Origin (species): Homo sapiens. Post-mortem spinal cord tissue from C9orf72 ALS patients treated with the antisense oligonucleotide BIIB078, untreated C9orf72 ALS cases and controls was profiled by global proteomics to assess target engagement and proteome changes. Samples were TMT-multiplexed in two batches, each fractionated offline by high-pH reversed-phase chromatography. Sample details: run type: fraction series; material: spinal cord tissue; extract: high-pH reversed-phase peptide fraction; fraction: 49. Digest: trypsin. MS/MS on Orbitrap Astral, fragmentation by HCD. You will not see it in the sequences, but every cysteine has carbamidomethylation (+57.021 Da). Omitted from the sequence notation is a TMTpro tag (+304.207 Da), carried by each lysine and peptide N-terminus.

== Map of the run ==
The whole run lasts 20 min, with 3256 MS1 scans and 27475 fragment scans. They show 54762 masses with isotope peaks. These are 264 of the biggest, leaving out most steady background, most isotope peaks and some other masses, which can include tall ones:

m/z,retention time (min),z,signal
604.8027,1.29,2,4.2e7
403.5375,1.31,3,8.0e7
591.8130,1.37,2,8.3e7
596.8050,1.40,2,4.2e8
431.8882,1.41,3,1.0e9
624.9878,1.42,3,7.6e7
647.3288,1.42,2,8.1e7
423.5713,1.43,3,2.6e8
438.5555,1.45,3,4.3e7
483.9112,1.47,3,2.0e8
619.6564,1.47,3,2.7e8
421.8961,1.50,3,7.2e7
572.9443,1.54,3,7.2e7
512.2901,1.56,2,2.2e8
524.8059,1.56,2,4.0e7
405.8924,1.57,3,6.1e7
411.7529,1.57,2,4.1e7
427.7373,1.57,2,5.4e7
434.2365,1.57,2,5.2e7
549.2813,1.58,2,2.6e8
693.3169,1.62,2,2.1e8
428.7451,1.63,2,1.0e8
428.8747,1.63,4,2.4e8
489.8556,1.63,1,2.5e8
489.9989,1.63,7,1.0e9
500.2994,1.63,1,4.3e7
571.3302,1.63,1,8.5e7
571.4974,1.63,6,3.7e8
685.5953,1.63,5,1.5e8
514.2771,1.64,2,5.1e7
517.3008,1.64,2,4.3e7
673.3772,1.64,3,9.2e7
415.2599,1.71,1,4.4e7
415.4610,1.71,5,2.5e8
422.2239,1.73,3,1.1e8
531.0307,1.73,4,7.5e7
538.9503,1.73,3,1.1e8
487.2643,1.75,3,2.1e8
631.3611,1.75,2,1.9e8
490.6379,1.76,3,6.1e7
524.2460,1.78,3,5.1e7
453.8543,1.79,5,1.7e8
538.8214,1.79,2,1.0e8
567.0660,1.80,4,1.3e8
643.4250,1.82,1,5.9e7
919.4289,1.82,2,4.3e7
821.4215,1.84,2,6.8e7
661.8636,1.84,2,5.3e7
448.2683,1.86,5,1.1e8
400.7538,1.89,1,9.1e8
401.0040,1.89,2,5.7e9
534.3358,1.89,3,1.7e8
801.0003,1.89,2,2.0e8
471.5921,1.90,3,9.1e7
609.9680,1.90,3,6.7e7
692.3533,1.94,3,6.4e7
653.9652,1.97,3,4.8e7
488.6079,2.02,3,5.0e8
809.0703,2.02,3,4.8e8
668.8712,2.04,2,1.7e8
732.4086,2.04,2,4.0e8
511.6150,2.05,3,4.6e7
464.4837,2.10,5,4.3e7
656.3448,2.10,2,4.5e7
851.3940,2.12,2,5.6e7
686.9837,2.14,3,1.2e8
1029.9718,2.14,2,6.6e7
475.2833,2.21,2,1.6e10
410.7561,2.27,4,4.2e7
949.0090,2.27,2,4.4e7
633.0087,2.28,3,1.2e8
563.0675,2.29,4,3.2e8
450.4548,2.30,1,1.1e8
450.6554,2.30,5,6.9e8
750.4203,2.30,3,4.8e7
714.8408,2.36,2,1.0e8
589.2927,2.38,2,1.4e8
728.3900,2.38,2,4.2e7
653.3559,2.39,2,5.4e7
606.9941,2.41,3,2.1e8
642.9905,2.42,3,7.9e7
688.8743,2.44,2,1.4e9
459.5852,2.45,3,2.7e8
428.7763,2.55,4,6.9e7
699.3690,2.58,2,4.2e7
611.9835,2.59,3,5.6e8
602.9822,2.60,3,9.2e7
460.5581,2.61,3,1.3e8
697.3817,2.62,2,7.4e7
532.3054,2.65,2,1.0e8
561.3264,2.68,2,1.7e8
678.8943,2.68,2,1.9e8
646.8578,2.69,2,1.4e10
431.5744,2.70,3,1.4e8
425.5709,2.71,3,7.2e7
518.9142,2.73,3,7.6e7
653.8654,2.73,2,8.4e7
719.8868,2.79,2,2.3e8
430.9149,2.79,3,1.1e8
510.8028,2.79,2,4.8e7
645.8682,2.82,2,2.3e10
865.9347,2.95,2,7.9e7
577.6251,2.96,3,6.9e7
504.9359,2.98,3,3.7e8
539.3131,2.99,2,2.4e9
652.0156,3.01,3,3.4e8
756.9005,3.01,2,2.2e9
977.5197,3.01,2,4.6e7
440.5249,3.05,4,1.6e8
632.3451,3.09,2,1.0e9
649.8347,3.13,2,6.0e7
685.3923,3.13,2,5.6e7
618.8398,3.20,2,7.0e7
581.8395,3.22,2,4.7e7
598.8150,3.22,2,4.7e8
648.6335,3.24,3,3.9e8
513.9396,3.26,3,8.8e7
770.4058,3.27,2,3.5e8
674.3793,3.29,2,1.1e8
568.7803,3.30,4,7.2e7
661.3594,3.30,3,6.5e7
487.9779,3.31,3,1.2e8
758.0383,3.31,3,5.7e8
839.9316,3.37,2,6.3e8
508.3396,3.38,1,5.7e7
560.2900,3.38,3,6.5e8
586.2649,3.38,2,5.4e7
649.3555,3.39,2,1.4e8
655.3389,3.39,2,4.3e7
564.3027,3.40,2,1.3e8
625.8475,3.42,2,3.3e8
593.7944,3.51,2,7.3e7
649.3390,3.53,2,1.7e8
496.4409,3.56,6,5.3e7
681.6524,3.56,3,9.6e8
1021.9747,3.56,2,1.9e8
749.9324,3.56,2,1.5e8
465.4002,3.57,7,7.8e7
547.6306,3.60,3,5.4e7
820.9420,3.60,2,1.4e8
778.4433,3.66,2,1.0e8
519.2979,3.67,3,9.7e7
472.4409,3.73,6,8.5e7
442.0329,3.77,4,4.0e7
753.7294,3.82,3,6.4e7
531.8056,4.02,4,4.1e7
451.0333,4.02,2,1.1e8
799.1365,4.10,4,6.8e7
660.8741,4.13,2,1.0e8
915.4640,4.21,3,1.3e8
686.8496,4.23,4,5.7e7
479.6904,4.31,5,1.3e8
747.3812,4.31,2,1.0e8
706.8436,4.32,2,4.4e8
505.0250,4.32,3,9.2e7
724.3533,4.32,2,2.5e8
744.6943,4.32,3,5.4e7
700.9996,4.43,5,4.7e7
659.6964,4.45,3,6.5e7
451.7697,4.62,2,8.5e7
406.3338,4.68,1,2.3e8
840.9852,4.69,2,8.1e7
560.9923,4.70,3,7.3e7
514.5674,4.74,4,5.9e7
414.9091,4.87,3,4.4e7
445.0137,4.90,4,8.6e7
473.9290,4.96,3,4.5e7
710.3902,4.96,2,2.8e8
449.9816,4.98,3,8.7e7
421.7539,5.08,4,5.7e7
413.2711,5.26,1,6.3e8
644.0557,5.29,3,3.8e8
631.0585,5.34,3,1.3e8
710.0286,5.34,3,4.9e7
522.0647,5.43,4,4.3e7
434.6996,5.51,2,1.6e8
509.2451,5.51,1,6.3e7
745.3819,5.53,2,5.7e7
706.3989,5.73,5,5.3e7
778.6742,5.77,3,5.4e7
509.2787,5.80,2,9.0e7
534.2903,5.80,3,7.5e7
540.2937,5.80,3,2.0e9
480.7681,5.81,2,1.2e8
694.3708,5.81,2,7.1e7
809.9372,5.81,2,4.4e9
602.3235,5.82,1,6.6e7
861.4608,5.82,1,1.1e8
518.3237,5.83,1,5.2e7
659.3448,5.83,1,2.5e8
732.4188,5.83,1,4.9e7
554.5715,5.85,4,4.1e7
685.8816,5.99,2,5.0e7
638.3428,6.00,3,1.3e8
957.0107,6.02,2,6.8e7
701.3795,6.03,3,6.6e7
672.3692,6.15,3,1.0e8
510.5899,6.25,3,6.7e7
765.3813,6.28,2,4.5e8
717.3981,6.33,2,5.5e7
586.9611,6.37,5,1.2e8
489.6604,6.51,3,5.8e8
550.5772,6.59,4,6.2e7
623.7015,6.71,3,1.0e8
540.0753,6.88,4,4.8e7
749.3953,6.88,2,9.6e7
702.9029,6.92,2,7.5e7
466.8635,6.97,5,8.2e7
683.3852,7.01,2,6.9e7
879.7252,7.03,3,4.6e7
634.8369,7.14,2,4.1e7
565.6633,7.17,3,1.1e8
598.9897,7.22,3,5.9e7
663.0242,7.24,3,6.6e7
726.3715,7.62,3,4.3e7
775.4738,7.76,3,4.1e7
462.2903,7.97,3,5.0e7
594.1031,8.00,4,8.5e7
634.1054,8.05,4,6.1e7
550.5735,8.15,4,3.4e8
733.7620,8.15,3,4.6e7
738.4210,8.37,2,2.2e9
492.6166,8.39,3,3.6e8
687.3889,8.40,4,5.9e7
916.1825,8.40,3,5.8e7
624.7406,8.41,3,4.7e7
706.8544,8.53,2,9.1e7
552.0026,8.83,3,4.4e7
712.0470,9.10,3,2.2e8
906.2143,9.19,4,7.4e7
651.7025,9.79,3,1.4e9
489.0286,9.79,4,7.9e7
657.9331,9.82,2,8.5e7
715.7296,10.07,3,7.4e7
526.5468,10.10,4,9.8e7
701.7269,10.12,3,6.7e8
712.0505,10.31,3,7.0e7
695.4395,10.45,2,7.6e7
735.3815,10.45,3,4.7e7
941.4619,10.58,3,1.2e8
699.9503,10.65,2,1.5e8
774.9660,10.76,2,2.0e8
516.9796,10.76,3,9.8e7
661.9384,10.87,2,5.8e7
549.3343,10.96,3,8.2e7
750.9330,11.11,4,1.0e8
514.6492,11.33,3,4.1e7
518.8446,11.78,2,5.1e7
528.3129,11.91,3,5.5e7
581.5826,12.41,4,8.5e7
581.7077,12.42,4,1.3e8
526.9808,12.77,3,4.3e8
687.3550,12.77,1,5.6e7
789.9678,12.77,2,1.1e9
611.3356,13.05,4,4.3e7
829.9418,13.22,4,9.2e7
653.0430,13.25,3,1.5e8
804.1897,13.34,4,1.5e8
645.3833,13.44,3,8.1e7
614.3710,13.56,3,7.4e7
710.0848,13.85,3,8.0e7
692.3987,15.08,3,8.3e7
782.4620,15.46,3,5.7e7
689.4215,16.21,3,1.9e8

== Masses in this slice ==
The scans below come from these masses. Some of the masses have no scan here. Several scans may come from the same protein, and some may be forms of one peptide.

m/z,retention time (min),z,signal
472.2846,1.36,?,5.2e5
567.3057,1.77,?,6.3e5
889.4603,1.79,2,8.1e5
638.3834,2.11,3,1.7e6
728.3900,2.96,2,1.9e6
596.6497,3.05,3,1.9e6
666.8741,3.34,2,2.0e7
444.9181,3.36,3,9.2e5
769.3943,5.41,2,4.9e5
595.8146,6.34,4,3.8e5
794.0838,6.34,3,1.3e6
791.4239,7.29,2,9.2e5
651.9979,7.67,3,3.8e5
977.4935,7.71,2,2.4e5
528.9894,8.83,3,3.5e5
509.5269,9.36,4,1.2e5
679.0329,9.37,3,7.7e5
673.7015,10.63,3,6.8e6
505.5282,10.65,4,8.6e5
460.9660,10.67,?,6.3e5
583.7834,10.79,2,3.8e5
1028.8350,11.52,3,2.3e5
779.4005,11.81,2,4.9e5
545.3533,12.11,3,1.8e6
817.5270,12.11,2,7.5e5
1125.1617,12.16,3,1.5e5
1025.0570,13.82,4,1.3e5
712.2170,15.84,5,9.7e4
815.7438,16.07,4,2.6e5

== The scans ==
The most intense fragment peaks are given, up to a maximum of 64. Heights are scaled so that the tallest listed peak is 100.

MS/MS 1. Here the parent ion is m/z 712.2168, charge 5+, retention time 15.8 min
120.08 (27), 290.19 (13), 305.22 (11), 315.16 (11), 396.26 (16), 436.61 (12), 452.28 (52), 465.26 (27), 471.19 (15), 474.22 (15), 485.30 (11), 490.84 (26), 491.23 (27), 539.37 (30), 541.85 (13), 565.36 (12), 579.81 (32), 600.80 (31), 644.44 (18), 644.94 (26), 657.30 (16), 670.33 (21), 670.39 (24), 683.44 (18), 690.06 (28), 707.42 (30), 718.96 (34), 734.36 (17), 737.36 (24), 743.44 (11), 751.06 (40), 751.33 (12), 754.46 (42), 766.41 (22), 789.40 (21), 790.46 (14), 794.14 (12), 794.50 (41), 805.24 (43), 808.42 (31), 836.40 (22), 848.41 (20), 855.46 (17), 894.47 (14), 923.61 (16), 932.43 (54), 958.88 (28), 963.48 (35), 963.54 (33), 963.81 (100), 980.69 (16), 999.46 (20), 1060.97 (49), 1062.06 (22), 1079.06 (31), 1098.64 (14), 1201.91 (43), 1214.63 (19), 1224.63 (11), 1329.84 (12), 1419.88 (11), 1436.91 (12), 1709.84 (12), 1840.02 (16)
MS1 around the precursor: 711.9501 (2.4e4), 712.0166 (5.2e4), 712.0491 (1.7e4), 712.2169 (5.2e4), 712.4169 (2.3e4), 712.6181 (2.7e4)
Putative IDs:
1. YSDFDLLNNSLQIAGLSLPLPPKK via the M+1 peak (toss-up)
From: PX domain-containing protein kinase-like protein (PXK, Q7Z7A4), if the peptide is right
Annotated peaks: 120.08 = immonium F, 490.84 = y3²⁺, 539.37 = y4²⁺, 644.44 = y6²⁺, 670.33 = b3, 932.43 = b5, 980.69 = y3

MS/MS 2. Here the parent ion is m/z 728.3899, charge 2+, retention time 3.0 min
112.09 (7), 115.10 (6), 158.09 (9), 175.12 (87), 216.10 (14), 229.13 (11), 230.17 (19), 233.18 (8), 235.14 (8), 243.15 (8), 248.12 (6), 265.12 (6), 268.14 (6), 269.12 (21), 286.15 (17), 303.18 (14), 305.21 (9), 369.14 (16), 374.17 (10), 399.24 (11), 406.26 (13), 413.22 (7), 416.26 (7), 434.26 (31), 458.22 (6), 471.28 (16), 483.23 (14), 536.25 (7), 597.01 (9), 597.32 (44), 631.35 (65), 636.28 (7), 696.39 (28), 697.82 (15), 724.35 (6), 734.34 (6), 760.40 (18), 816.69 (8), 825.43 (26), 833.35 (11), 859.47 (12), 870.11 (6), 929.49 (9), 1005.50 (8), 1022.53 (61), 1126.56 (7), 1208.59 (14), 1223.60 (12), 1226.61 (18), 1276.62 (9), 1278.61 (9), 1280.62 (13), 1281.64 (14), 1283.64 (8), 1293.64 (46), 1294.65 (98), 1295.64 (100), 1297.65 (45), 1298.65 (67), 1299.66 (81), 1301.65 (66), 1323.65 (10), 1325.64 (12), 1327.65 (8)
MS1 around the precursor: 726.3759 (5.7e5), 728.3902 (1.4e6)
Putative IDs:
1. EYVESQLQR (near certain)
From: Thioredoxin domain-containing protein 5 (TXNDC5, Q8NBS9)
Annotated peaks: 112.09 = immonium R-NH3, 158.09 = y1-NH3, 175.12 = y1, 286.15 = y2-NH3, 303.18 = y2, 305.21 = whole tag, 399.24 = y3-NH3, 406.26 = a1, 416.26 = y3, 434.26 = b1, 458.22 = internal-ESQL, 597.32 = b2, 631.35 = y5, 696.39 = b3, 760.40 = y6, 825.43 = b4, 859.47 = y7, 1005.50 = y8-NH3, 1022.53 = y8

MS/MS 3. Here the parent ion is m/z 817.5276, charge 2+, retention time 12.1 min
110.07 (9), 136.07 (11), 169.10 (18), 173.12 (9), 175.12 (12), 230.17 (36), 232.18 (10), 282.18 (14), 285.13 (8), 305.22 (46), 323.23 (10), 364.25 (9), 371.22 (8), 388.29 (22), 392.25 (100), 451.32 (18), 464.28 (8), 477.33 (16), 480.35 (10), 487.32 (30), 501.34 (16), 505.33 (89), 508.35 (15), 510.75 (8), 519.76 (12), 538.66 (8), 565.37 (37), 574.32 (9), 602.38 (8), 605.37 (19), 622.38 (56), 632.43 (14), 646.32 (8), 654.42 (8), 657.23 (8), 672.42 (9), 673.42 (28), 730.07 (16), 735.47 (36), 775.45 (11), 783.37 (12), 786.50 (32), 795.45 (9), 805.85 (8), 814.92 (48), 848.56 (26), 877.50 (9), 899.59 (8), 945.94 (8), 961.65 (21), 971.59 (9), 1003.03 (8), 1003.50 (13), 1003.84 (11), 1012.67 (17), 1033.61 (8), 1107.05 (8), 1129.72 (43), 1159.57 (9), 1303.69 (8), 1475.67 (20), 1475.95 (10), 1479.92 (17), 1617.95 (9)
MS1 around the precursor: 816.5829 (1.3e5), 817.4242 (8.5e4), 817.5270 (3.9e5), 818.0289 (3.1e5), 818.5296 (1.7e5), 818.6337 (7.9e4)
Putative IDs:
1. SIPALLLGNK (near certain)
From: Ras-like protein family member 12 (RASL12, Q9NYN1)
Annotated peaks: 169.10 = internal-PA, 282.18 = internal-IPA, 364.25 = a1, 392.25 = b1, 451.32 = y1, 477.33 = a2, 487.32 = b2-H2O, 505.33 = b2, 508.35 = internal-PALLL, 565.37 = y2, 602.38 = b3, 622.38 = y3, 673.42 = b4, 735.47 = y4, 786.50 = b5, 848.56 = y5, 899.59 = b6, 961.65 = y6, 1012.67 = b7, 1129.72 = y8

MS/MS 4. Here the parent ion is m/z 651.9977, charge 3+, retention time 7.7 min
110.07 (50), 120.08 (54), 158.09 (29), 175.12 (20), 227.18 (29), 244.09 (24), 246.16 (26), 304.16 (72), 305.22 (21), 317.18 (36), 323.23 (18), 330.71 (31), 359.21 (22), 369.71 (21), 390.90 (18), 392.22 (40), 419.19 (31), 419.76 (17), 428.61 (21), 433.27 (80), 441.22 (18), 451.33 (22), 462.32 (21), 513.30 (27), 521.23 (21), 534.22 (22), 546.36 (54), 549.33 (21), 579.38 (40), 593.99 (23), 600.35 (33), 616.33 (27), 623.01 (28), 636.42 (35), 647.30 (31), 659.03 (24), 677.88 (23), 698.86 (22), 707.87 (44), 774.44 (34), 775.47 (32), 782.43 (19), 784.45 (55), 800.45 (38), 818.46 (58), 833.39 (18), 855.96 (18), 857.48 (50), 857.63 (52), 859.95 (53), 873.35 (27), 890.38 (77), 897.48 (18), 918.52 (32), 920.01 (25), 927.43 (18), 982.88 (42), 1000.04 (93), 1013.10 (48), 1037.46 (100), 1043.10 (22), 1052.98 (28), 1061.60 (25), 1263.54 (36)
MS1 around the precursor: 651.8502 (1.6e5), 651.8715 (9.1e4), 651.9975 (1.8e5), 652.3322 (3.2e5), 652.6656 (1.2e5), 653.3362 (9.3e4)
Putative IDs:
1. QINGTVFNEIDDER (near certain)
From: Formin-like protein 2 (FMNL2, Q96PY5)
Annotated peaks: 120.08 = immonium F, 158.09 = y1-NH3, 175.12 = y1, 304.16 = y2, 305.22 = whole tag, 419.19 = y3, 433.27 = b1, 534.22 = y4, 546.36 = b2, 647.30 = y5, 800.45 = b5-H2O, 873.35 = y7-NH3, 890.38 = y7, 1037.46 = y8

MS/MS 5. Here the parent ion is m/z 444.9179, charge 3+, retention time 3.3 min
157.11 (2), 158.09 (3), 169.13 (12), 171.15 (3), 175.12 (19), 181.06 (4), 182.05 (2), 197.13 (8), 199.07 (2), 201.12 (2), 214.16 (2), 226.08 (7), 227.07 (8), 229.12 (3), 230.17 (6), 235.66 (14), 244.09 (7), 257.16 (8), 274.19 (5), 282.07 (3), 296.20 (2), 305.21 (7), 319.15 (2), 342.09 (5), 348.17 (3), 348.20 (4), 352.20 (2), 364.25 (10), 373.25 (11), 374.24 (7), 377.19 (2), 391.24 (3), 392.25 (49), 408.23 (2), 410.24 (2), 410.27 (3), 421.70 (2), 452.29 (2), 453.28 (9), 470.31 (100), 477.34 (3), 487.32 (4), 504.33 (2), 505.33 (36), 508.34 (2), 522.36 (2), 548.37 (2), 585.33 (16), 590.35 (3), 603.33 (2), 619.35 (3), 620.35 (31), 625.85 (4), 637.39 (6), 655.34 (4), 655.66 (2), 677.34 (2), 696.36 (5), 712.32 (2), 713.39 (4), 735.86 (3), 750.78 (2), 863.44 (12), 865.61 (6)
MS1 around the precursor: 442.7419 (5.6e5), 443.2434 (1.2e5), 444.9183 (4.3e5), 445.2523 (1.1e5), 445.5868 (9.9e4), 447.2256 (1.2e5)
Putative IDs:
1. SLDQDPVVR (near certain)
From: Heat shock protein 105 kDa (HSPH1, Q92598)
Annotated peaks: 158.09 = y1-NH3, 169.13 = internal-PV-CO, 175.12 = y1, 197.13 = internal-PV, 201.12 = internal-LD-CO, 229.12 = internal-LD, 235.66 = y4²⁺, 244.09 = internal-DQ, 257.16 = y2-NH3, 274.19 = y2, 305.21 = whole tag, 348.20 = y6-H2O²⁺, 364.25 = a1, 373.25 = y3, 392.25 = b1, 452.29 = y4-H2O, 453.28 = y4-NH3, 470.31 = y4, 477.34 = a2, 487.32 = b2-H2O, 505.33 = b2, 585.33 = y5, 620.35 = b3, 696.36 = y6-NH3, 713.39 = y6, 863.44 = b5

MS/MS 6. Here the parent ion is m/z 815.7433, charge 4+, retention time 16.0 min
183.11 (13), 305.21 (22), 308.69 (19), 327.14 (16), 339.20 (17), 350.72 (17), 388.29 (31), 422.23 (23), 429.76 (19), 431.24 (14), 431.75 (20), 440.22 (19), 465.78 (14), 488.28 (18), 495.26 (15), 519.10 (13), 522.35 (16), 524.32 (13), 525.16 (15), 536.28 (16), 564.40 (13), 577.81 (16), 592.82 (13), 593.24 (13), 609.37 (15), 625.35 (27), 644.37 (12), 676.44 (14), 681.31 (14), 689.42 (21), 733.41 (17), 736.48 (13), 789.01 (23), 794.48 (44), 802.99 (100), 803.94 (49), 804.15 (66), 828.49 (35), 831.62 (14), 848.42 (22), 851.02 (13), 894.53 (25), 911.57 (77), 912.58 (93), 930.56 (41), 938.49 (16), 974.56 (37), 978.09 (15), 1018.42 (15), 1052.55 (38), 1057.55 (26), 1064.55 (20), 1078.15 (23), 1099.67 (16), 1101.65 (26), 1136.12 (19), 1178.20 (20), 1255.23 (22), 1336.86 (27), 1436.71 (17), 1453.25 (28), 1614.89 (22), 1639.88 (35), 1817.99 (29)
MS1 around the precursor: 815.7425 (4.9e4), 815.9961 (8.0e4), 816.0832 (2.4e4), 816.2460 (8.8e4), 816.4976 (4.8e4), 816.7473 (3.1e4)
Putative IDs:
1. GDVIQIIEKPPVGTWLGLLNGK (toss-up)
From: SAM and SH3 domain-containing protein 3 (SASH3, O75995), if the peptide is right
Annotated peaks: 305.21 = whole tag, 689.42 = b4, 794.48 = b9-NH3²⁺, 802.99 = b9²⁺, 828.49 = y13²⁺, 930.56 = b6, 978.09 = b13²⁺, 1178.20 = b16²⁺

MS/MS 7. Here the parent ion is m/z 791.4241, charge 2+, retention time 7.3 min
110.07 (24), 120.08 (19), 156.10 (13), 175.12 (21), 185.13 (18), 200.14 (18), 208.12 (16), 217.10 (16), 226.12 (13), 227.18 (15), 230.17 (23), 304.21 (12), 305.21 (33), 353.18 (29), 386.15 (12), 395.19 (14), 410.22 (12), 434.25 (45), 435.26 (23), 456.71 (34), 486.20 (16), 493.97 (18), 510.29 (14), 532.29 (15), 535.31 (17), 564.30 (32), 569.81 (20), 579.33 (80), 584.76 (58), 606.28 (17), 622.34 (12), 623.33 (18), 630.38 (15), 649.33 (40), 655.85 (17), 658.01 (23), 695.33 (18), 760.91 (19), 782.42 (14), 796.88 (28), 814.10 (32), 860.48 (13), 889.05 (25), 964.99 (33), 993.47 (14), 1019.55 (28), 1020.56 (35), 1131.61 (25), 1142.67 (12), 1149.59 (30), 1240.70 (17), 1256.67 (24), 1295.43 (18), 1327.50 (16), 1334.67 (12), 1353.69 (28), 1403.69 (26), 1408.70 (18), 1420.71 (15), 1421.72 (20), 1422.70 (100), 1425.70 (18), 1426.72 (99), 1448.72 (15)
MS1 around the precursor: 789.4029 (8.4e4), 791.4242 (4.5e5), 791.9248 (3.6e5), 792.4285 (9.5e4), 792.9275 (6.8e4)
Putative IDs: unassigned

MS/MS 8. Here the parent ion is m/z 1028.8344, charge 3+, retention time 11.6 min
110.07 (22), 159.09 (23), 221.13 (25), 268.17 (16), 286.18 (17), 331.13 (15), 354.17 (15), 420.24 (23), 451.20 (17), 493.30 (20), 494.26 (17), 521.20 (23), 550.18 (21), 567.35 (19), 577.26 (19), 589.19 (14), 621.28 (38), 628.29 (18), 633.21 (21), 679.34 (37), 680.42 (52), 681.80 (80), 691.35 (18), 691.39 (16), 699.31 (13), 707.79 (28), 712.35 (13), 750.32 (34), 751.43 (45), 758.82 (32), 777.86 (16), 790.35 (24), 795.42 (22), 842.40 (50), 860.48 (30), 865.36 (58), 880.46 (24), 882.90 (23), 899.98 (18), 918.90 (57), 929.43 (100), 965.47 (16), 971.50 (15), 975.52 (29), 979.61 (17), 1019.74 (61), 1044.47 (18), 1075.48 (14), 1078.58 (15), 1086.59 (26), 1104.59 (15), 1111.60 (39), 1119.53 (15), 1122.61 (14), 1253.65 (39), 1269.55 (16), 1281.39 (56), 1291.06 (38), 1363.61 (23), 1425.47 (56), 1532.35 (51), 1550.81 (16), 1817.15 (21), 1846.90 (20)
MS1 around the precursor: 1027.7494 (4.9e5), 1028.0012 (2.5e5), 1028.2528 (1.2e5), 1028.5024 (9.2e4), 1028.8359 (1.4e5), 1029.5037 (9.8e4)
Putative IDs:
1. DQMYSDGNFTDVSVVEIEANDK (very likely)
From: Interleukin-6 receptor subunit beta (IL6ST, P40189)
Annotated peaks: 420.24 = b1, 679.34 = b3, 751.43 = y4, 842.40 = b4, 880.46 = y5, 929.43 = b5, 1044.47 = b6, 1104.59 = y7-H2O, 1122.61 = y7

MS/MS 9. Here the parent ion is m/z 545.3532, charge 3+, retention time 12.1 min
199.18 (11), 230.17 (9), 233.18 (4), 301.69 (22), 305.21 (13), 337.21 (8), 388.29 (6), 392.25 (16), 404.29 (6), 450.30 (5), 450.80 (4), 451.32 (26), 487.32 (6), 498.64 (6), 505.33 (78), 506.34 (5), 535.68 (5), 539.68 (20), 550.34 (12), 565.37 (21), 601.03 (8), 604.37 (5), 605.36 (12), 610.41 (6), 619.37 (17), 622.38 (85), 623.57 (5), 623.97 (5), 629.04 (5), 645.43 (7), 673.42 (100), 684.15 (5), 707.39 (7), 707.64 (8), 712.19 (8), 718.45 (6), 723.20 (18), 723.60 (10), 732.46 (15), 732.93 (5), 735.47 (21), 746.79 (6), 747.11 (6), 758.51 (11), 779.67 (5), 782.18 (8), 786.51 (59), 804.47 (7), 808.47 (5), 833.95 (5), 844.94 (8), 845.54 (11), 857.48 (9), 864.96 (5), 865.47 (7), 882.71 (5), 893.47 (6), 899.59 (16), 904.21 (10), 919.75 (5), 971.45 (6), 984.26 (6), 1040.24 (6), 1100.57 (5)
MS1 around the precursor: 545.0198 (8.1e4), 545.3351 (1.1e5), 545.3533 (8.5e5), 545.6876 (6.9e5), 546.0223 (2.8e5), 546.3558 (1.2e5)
Same neutral mass as scan 3, at another charge and at about the same time. The peaks in common include scan 3's b2, b4, b5, b6, y1, y2, y3 and y4.
Putative IDs:
1. SIPALLLGNK (near certain)
From: Ras-like protein family member 12 (RASL12, Q9NYN1)
Annotated peaks: 305.21 = whole tag, 392.25 = b1, 451.32 = y1, 487.32 = b2-H2O, 505.33 = b2, 539.68 = parent-NH3³⁺, 565.37 = y2, 604.37 = y3-H2O, 605.36 = y3-NH3, 622.38 = y3, 645.43 = a4, 673.42 = b4, 718.45 = y4-NH3, 735.47 = y4, 758.51 = a5, 786.51 = b5, 899.59 = b6

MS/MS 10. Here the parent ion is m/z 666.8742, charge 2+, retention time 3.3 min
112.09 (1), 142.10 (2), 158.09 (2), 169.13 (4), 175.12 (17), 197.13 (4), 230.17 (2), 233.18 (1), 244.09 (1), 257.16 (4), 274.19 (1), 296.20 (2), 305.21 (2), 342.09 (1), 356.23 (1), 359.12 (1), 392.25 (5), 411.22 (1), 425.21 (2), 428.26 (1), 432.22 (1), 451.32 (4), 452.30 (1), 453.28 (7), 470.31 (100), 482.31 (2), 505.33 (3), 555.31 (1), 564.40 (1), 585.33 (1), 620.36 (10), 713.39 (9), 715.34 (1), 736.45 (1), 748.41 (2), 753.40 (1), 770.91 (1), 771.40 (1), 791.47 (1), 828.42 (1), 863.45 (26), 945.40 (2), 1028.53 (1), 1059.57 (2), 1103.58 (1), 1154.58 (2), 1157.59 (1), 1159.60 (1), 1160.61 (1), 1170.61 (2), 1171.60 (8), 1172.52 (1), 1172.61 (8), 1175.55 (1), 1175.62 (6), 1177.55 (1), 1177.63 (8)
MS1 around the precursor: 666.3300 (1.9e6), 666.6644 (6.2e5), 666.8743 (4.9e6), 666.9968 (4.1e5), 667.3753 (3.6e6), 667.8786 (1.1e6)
Same neutral mass as scan 5, at another charge and at about the same time. Recurring here: that scan's b2, b3, b5, y1, y2, y4, y5 and y6.
Putative IDs:
1. SLDQDPVVR (near certain)
From: Heat shock protein 105 kDa (HSPH1, Q92598)
Annotated peaks: 112.09 = immonium R-NH3, 158.09 = y1-NH3, 169.13 = internal-PV-CO, 175.12 = y1, 197.13 = internal-PV, 244.09 = internal-DQ, 257.16 = y2-NH3, 274.19 = y2, 296.20 = internal-PVV, 305.21 = whole tag, 356.23 = y3-NH3, 359.12 = internal-DQD, 392.25 = b1, 452.30 = y4-H2O, 453.28 = y4-NH3, 470.31 = y4, 505.33 = b2, 585.33 = y5, 620.36 = b3, 713.39 = y6, 748.41 = b4, 828.42 = y7, 863.45 = b5, 1059.57 = b7

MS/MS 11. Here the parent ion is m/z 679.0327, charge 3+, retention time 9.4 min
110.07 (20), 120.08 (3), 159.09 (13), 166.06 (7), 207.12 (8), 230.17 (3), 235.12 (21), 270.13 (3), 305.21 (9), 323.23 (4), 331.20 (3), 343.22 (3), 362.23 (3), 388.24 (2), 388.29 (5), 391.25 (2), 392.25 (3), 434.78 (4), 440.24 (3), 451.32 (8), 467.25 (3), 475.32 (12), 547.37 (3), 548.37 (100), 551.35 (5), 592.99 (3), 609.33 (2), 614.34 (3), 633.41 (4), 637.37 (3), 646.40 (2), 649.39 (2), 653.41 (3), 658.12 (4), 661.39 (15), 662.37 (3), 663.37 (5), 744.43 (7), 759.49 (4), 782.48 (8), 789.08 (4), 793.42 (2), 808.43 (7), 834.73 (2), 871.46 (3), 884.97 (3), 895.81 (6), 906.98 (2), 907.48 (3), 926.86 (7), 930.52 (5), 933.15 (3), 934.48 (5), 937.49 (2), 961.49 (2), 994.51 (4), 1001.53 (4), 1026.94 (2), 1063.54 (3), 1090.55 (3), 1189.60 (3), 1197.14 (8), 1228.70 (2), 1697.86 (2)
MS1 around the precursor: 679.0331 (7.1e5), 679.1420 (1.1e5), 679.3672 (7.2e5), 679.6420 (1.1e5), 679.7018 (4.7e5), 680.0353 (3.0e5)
Putative IDs:
1. GIWM(ox)WCVPHPK (near certain)
From: Guanylate-binding protein 2 (GBP2, P32456) (or a close relative)
Annotated peaks: 110.07 = immonium H, 159.09 = immonium W, 207.12 = internal-PH-CO, 235.12 = internal-PH, 305.21 = whole tag, 343.22 = y3²⁺, 362.23 = b1, 451.32 = y1, 475.32 = b2, 548.37 = y2, 614.34 = y7²⁺, 633.41 = a3, 661.39 = b3, 744.43 = b4-CH4SO, 782.48 = y4, 808.43 = b4, 930.52 = b5-CH4SO, 994.51 = b5, 1090.55 = b6-CH4SO, 1189.60 = b7-CH4SO

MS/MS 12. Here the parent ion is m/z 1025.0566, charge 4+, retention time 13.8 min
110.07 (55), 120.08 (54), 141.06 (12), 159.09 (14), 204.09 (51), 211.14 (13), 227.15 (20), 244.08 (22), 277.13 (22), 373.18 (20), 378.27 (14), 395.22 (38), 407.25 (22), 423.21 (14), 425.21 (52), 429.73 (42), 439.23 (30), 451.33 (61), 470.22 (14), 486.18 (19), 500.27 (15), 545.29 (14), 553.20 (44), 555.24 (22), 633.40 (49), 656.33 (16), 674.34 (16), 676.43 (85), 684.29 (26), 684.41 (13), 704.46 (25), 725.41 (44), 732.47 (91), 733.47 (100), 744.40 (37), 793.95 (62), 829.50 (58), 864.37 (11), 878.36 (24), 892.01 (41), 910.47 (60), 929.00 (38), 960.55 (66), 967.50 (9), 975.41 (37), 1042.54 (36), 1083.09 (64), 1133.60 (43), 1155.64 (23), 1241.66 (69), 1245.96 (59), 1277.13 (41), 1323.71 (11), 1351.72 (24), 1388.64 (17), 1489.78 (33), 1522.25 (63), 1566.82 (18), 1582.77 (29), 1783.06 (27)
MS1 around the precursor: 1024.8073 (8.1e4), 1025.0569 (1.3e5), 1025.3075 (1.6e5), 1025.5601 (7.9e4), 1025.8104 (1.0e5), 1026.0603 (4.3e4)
Putative IDs:
1. QTVVPPPMCTYQLLFPHPVNQVTFLAHPQK via the M+1 peak (very likely)
From: Elongator complex protein 1 (ELP1, O95163)
Annotated peaks: 110.07 = immonium H, 120.08 = immonium F, 407.25 = y4²⁺, 423.21 = internal-PPPM, 545.29 = internal-PHPVN, 633.40 = b3, 676.43 = y3, 684.29 = internal-PPPMCT, 732.47 = b4, 733.47 = b4 isotope, 793.95 = y11²⁺, 829.50 = b5, 892.01 = y13²⁺, 960.55 = y14²⁺, 1783.06 = y13

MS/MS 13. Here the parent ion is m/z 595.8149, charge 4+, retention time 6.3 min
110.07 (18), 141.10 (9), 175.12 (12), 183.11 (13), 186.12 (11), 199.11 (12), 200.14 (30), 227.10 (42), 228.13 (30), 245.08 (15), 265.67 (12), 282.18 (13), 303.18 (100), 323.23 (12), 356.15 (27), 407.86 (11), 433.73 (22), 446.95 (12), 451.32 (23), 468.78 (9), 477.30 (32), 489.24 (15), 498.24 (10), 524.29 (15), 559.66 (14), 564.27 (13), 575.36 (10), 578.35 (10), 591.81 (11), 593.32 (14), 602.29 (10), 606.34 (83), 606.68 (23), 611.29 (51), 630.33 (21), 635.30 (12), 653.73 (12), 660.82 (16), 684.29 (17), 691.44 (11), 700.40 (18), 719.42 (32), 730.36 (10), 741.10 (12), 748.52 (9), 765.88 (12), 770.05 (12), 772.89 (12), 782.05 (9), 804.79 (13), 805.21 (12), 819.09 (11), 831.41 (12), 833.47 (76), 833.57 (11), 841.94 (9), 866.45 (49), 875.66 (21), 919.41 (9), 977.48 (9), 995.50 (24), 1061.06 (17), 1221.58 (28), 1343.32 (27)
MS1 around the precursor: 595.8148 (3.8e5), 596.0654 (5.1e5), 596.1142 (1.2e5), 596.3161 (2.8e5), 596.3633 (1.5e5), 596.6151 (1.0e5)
Putative IDs:
1. TAELNVQVPEEPTHLDQR (near certain)
From: Transport and Golgi organization protein 1 homolog (MIA3, Q5JRA6)
Annotated peaks: 110.07 = immonium H, 175.12 = y1, 199.11 = internal-PT, 200.14 = internal-LN-CO, 227.10 = internal-PE, 228.13 = internal-LN, 303.18 = y2, 356.15 = internal-PEE, 407.86 = y10³⁺, 433.73 = y7²⁺, 477.30 = b2, 489.24 = y8-H2O²⁺, 498.24 = y8²⁺, 564.27 = internal-PTHLD, 578.35 = a3, 602.29 = y10-H2O²⁺, 606.34 = b3, 611.29 = y10²⁺, 660.82 = y11²⁺, 719.42 = b4, 765.88 = y13-NH3²⁺, 831.41 = y14²⁺, 833.47 = b5, 866.45 = y7, 977.48 = y8-H2O, 995.50 = y8, 1221.58 = y10

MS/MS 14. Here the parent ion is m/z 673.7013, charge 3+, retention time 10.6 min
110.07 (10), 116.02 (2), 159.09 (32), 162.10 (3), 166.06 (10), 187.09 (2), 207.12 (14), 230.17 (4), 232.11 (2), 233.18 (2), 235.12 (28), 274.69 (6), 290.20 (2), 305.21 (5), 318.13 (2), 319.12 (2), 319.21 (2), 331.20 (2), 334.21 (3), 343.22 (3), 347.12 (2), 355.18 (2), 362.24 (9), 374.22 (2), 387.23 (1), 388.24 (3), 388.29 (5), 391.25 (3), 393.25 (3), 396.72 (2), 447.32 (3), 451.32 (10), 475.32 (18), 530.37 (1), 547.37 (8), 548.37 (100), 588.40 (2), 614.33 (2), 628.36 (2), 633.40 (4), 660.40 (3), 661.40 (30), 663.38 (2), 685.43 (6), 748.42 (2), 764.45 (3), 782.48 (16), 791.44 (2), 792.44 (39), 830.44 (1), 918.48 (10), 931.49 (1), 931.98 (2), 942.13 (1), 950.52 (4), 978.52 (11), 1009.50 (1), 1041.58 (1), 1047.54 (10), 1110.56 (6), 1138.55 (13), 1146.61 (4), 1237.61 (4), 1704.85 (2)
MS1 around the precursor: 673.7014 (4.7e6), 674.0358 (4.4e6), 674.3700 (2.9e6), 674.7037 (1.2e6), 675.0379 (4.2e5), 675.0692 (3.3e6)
Relative to scan 11, this peptide measures about 15.99 Da lighter. The peaks in common include scan 11's b1, b2, b3, y1, y2, y3²⁺, y4 and y7²⁺. Moved by the same mass: scan 11's b4 to 792.44, b5 to 978.52.
Putative IDs:
1. GIWMWCVPHPK (near certain)
From: Guanylate-binding protein 2 (GBP2, P32456) (or a close relative)
Annotated peaks: 110.07 = immonium H, 159.09 = immonium W, 207.12 = internal-PH-CO, 235.12 = internal-PH, 274.69 = y2²⁺, 305.21 = whole tag, 318.13 = internal-WM, 319.12 = internal-WC-CO, 343.22 = y3²⁺, 347.12 = internal-WC, 362.24 = b1, 447.32 = a2, 451.32 = y1, 475.32 = b2, 548.37 = y2, 614.33 = y7²⁺, 633.40 = a3, 661.40 = b3, 685.43 = y3, 764.45 = a4, 782.48 = y4, 792.44 = b4, 950.52 = a5, 978.52 = b5, 1041.58 = y6, 1110.56 = a6, 1138.55 = b6, 1237.61 = b7

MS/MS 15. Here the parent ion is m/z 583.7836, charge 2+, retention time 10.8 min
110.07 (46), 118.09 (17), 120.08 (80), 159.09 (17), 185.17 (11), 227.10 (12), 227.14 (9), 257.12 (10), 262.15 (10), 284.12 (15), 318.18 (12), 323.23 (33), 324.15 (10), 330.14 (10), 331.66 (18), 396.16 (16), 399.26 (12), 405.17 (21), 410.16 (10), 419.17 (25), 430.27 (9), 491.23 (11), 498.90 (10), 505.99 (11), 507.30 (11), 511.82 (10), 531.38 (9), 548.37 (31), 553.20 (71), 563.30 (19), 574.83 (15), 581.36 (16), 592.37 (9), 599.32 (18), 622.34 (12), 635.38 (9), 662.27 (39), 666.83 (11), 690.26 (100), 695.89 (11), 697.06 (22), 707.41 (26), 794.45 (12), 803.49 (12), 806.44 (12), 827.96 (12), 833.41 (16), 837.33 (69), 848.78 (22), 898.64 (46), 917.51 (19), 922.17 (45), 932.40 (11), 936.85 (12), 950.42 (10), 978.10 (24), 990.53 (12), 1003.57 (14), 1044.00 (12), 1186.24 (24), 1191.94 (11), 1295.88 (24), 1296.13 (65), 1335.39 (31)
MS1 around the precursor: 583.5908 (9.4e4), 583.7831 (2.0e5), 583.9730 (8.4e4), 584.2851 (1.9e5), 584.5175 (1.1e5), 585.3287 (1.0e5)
Putative IDs: none found

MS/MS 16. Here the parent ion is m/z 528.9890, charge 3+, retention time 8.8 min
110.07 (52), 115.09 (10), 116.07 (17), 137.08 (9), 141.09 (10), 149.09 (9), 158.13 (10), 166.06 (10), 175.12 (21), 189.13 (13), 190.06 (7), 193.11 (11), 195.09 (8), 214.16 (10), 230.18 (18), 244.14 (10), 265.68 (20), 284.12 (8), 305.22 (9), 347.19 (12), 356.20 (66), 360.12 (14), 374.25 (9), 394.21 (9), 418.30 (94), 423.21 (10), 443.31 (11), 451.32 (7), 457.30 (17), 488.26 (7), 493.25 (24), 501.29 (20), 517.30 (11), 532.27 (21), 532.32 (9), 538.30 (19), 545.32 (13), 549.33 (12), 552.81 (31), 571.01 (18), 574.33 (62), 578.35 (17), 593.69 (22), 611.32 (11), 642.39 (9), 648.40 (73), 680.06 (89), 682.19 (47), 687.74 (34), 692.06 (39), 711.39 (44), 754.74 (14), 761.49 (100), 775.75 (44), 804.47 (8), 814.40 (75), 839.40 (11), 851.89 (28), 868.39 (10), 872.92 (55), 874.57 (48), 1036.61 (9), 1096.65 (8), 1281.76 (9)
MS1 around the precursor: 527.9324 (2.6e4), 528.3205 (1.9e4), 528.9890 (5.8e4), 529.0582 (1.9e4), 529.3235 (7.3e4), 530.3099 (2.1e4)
Putative IDs:
1. LMVLIHGSGVVR (near certain)
From: Cotranscriptional regulator ARB2A (ARB2A, Q8WUF8)
Annotated peaks: 110.07 = immonium H, 175.12 = y1, 347.19 = y7-H2O²⁺, 356.20 = y7²⁺, 418.30 = b1, 517.30 = y5, 549.33 = b2, 574.33 = y6, 578.35 = b8²⁺, 648.40 = b3, 711.39 = y7, 761.49 = b4, 874.57 = b5, 1036.61 = y10

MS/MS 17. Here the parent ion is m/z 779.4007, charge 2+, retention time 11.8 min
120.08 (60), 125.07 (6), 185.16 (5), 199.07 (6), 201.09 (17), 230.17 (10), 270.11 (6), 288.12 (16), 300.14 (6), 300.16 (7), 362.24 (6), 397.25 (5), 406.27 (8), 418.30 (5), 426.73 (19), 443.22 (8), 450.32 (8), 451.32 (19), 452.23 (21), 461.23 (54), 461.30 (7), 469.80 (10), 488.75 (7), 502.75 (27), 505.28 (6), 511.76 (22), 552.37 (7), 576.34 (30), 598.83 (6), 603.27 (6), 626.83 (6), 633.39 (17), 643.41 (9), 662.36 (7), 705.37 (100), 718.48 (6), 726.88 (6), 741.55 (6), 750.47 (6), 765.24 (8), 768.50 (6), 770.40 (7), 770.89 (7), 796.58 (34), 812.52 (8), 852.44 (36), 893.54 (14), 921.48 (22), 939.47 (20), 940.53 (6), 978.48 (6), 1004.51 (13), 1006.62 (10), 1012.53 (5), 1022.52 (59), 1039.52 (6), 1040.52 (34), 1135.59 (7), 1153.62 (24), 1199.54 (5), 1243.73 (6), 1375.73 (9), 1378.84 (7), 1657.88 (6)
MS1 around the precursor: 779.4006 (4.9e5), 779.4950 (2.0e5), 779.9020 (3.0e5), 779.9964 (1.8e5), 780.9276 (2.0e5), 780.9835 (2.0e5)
Putative IDs:
1. GVDEFSTLVAES (near certain)
From: Parvalbumin alpha (PVALB, P20472)
Annotated peaks: 120.08 = immonium F, 201.09 = internal-AE, 288.12 = y3-H2O, 362.24 = b1, 461.30 = b2, 576.34 = b3, 705.37 = b4, 770.40 = parent-H2O²⁺, 770.89 = parent-NH3²⁺, 852.44 = b5, 921.48 = b6-H2O, 939.47 = b6, 1012.53 = a7, 1022.52 = b7-H2O, 1040.52 = b7, 1135.59 = b8-H2O, 1153.62 = b8

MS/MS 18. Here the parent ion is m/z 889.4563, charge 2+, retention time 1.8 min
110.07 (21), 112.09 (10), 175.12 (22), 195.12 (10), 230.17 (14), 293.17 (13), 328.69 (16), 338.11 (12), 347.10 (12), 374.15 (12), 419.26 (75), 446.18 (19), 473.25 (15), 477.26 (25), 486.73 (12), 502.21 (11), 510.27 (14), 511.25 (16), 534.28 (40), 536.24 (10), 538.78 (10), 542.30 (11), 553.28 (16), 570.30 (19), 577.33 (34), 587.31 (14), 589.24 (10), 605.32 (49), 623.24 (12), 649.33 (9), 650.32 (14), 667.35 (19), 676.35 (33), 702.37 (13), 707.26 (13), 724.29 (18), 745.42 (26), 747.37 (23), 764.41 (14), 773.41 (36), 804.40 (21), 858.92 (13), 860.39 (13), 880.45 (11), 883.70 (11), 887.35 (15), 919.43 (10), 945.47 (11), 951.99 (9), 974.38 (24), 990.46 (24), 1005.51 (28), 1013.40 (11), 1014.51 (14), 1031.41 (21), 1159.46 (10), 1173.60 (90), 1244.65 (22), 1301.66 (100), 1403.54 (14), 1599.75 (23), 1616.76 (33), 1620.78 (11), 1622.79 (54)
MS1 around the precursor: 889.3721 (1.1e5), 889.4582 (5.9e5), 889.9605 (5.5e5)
Putative IDs:
1. GDGAPAPSGPPPPGSGR (near certain)
From: Receptor expression-enhancing protein 1 (REEP1, Q9H902)
Annotated peaks: 112.09 = immonium R-NH3, 175.12 = y1, 473.25 = y5, 477.26 = b2, 534.28 = b3, 538.78 = y12²⁺, 553.28 = y6-NH3, 570.30 = y6, 577.33 = a4, 587.31 = y13²⁺, 605.32 = b4, 650.32 = y7-NH3, 667.35 = y7, 702.37 = b5, 745.42 = a6, 747.37 = y8-NH3, 764.41 = y8, 773.41 = b6, 804.40 = y9-NH3, 880.45 = parent-H2O²⁺, 1005.51 = y11, 1014.51 = b9, 1173.60 = y13, 1244.65 = y14, 1301.66 = y15

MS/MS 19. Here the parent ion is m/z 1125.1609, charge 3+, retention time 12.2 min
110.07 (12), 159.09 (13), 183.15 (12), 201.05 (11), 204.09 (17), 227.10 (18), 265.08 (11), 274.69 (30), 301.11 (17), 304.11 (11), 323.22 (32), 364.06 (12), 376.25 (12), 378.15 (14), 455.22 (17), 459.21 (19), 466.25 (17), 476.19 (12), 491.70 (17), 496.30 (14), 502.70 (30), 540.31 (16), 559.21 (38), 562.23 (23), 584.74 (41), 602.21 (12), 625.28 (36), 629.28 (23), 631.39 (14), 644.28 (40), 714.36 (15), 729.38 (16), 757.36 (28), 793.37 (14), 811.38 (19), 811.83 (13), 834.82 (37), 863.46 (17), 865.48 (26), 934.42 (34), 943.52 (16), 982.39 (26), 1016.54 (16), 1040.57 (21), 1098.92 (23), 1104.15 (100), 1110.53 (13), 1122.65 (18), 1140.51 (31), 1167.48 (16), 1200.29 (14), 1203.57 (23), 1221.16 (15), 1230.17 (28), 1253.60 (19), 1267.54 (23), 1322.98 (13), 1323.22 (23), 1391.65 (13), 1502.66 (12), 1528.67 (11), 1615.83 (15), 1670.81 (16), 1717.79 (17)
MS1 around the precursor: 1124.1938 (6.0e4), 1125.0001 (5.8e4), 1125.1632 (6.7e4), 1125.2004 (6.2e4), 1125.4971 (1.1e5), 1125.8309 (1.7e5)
Putative IDs:
1. ENCCNWVSSSEPLDTSVESMLPDCPR (very likely)
From: Cotranscriptional regulator ARB2A (ARB2A, Q8WUF8)
Annotated peaks: 159.09 = immonium W, 644.28 = y5, 757.36 = y6, 982.39 = b5, 1203.57 = y10, 1267.54 = b7, 1391.65 = y12, 1528.67 = b10

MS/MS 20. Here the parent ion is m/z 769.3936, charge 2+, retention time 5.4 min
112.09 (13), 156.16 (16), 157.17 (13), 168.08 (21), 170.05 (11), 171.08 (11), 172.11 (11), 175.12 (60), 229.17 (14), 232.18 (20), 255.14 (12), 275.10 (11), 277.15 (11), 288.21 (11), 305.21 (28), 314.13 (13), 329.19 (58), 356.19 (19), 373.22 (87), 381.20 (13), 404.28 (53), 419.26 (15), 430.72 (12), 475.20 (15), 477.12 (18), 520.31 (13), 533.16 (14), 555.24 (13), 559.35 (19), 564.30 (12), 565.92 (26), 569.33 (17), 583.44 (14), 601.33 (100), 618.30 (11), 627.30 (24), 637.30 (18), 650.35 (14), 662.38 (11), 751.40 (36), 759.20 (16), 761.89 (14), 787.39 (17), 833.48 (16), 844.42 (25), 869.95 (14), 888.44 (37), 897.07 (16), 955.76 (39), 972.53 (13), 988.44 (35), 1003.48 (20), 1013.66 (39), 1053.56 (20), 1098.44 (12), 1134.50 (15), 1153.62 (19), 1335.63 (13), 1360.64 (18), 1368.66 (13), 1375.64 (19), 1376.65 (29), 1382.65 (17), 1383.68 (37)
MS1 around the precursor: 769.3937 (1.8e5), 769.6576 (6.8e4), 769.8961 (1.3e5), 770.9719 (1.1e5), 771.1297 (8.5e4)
Putative IDs:
1. VMDTADLDTPR (near certain)
From: Ras-like protein family member 12 (RASL12, Q9NYN1)
Annotated peaks: 175.12 = y1, 255.14 = y2-NH3, 305.21 = whole tag, 356.19 = y3-NH3, 373.22 = y3, 404.28 = b1, 601.33 = y5, 650.35 = b3, 751.40 = b4, 787.39 = y7, 888.44 = y8, 1003.48 = y9, 1134.50 = y10

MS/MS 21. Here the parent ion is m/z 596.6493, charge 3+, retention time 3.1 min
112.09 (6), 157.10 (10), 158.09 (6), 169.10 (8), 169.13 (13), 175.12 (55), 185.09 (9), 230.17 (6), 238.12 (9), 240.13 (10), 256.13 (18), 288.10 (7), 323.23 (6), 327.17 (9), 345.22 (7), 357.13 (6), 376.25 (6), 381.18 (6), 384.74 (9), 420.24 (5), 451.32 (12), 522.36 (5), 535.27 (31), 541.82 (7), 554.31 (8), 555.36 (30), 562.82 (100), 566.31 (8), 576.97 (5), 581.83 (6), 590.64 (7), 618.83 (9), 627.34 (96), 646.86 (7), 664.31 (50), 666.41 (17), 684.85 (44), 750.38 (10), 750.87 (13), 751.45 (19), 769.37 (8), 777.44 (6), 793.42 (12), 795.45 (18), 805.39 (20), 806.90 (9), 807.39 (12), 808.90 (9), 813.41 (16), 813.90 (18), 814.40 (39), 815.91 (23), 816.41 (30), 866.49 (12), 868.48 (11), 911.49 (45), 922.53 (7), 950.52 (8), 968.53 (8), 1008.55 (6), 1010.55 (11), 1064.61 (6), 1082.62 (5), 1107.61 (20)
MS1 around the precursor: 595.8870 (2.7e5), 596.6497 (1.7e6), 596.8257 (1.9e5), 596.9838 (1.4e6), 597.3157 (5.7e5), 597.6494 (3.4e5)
Putative IDs:
1. DDEPVCGRPLGIR (near certain)
From: Adipocyte plasma membrane-associated protein (APMAP, Q9HDC9)
Annotated peaks: 112.09 = immonium R-NH3, 158.09 = y1-NH3, 175.12 = y1, 345.22 = y3, 384.74 = y7²⁺, 420.24 = b1, 535.27 = b2, 554.31 = y10-NH3²⁺, 555.36 = y5, 562.82 = y10²⁺, 590.64 = parent-H2O³⁺, 618.83 = y11-NH3²⁺, 627.34 = y11²⁺, 664.31 = b3, 684.85 = y12²⁺, 750.87 = b11²⁺, 751.45 = y7-NH3, 911.49 = y8-NH3, 1010.55 = y9-NH3, 1107.61 = y10-NH3

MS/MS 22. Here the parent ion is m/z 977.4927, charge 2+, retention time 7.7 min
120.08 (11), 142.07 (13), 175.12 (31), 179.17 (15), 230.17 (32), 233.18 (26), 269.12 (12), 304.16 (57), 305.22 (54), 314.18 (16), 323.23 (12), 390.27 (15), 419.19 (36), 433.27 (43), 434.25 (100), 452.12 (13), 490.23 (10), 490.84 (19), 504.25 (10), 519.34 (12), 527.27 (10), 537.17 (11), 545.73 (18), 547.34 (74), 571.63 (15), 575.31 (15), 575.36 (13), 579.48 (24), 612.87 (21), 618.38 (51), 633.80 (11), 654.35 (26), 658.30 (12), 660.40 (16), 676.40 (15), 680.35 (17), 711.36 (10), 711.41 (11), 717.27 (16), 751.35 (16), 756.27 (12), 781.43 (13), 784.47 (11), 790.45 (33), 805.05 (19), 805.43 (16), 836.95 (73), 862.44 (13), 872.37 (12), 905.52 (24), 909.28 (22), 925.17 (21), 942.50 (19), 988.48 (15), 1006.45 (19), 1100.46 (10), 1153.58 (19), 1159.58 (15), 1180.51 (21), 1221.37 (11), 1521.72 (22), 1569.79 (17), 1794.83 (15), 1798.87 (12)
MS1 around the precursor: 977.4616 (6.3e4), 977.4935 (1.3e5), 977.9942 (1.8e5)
Same neutral mass as scan 4, in a different charge state and at about the same time. Recurring here: scan 4's b1, y1, y2 and y3.
Putative IDs:
1. QINGTVFNEIDDER (likely)
From: Formin-like protein 2 (FMNL2, Q96PY5), if the peptide is right
Annotated peaks: 120.08 = immonium F, 175.12 = y1, 304.16 = y2, 305.22 = whole tag, 419.19 = y3, 433.27 = b1, 660.40 = b3, 872.37 = y7-H2O, 1521.72 = y13

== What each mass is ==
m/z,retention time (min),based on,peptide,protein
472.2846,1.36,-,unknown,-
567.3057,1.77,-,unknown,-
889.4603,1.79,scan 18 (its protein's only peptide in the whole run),GDGAPAPSGPPPPGSGR,REEP1 (rests on one peptide)
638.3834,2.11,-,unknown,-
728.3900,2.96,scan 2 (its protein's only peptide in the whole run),EYVESQLQR,TXNDC5 (rests on one peptide)
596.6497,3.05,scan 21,DDEPVCGRPLGIR,APMAP
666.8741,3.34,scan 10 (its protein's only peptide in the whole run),SLDQDPVVR,HSPH1 (rests on one peptide)
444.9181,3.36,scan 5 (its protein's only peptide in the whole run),SLDQDPVVR,HSPH1 (rests on one peptide)
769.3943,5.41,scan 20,VMDTADLDTPR,RASL12
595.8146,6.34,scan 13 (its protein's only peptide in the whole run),TAELNVQVPEEPTHLDQR,MIA3 (rests on one peptide)
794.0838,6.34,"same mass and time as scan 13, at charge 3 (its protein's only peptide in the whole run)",TAELNVQVPEEPTHLDQR,MIA3 (rests on one peptide)
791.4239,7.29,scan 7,unknown,-
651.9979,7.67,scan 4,QINGTVFNEIDDER,FMNL2
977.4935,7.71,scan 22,QINGTVFNEIDDER (uncertain),"FMNL2, if the peptide is right"
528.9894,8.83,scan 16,LMVLIHGSGVVR,ARB2A
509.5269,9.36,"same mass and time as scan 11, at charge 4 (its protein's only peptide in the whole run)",GIWM(ox)WCVPHPK,GBP2 (or a close relative) (rests on one peptide)
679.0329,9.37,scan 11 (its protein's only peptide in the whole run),GIWM(ox)WCVPHPK,GBP2 (or a close relative) (rests on one peptide)
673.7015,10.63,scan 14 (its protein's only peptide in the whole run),GIWMWCVPHPK,GBP2 (or a close relative) (rests on one peptide)
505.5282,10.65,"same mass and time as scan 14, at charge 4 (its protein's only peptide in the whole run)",GIWMWCVPHPK,GBP2 (or a close relative) (rests on one peptide)
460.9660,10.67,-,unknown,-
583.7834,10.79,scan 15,unknown,-
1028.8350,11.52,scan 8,DQMYSDGNFTDVSVVEIEANDK,IL6ST
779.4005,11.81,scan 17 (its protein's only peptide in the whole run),GVDEFSTLVAES,PVALB (rests on one peptide)
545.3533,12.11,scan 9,SIPALLLGNK,RASL12
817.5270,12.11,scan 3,SIPALLLGNK,RASL12
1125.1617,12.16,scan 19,ENCCNWVSSSEPLDTSVESMLPDCPR,ARB2A
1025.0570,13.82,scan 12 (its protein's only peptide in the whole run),QTVVPPPMCTYQLLFPHPVNQVTFLAHPQK via the M+1 peak,ELP1 (rests on one peptide)
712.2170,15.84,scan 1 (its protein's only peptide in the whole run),YSDFDLLNNSLQIAGLSLPLPPKK via the M+1 peak (uncertain),"PXK, if the peptide is right (rests on one peptide)"
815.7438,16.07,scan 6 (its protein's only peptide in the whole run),GDVIQIIEKPPVGTWLGLLNGK (uncertain),"SASH3, if the peptide is right (rests on one peptide)"

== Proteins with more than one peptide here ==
- Scans 3, 9 and 20: 2 peptides of Ras-like protein family member 12 (RASL12, Q9NYN1). These scans cover residues 72-82 and 126-135 of its 266 residues.
- Scans 16 and 19: 2 peptides of Cotranscriptional regulator ARB2A (ARB2A, Q8WUF8). These scans cover residues 150-161 and 341-366 of its 416 residues.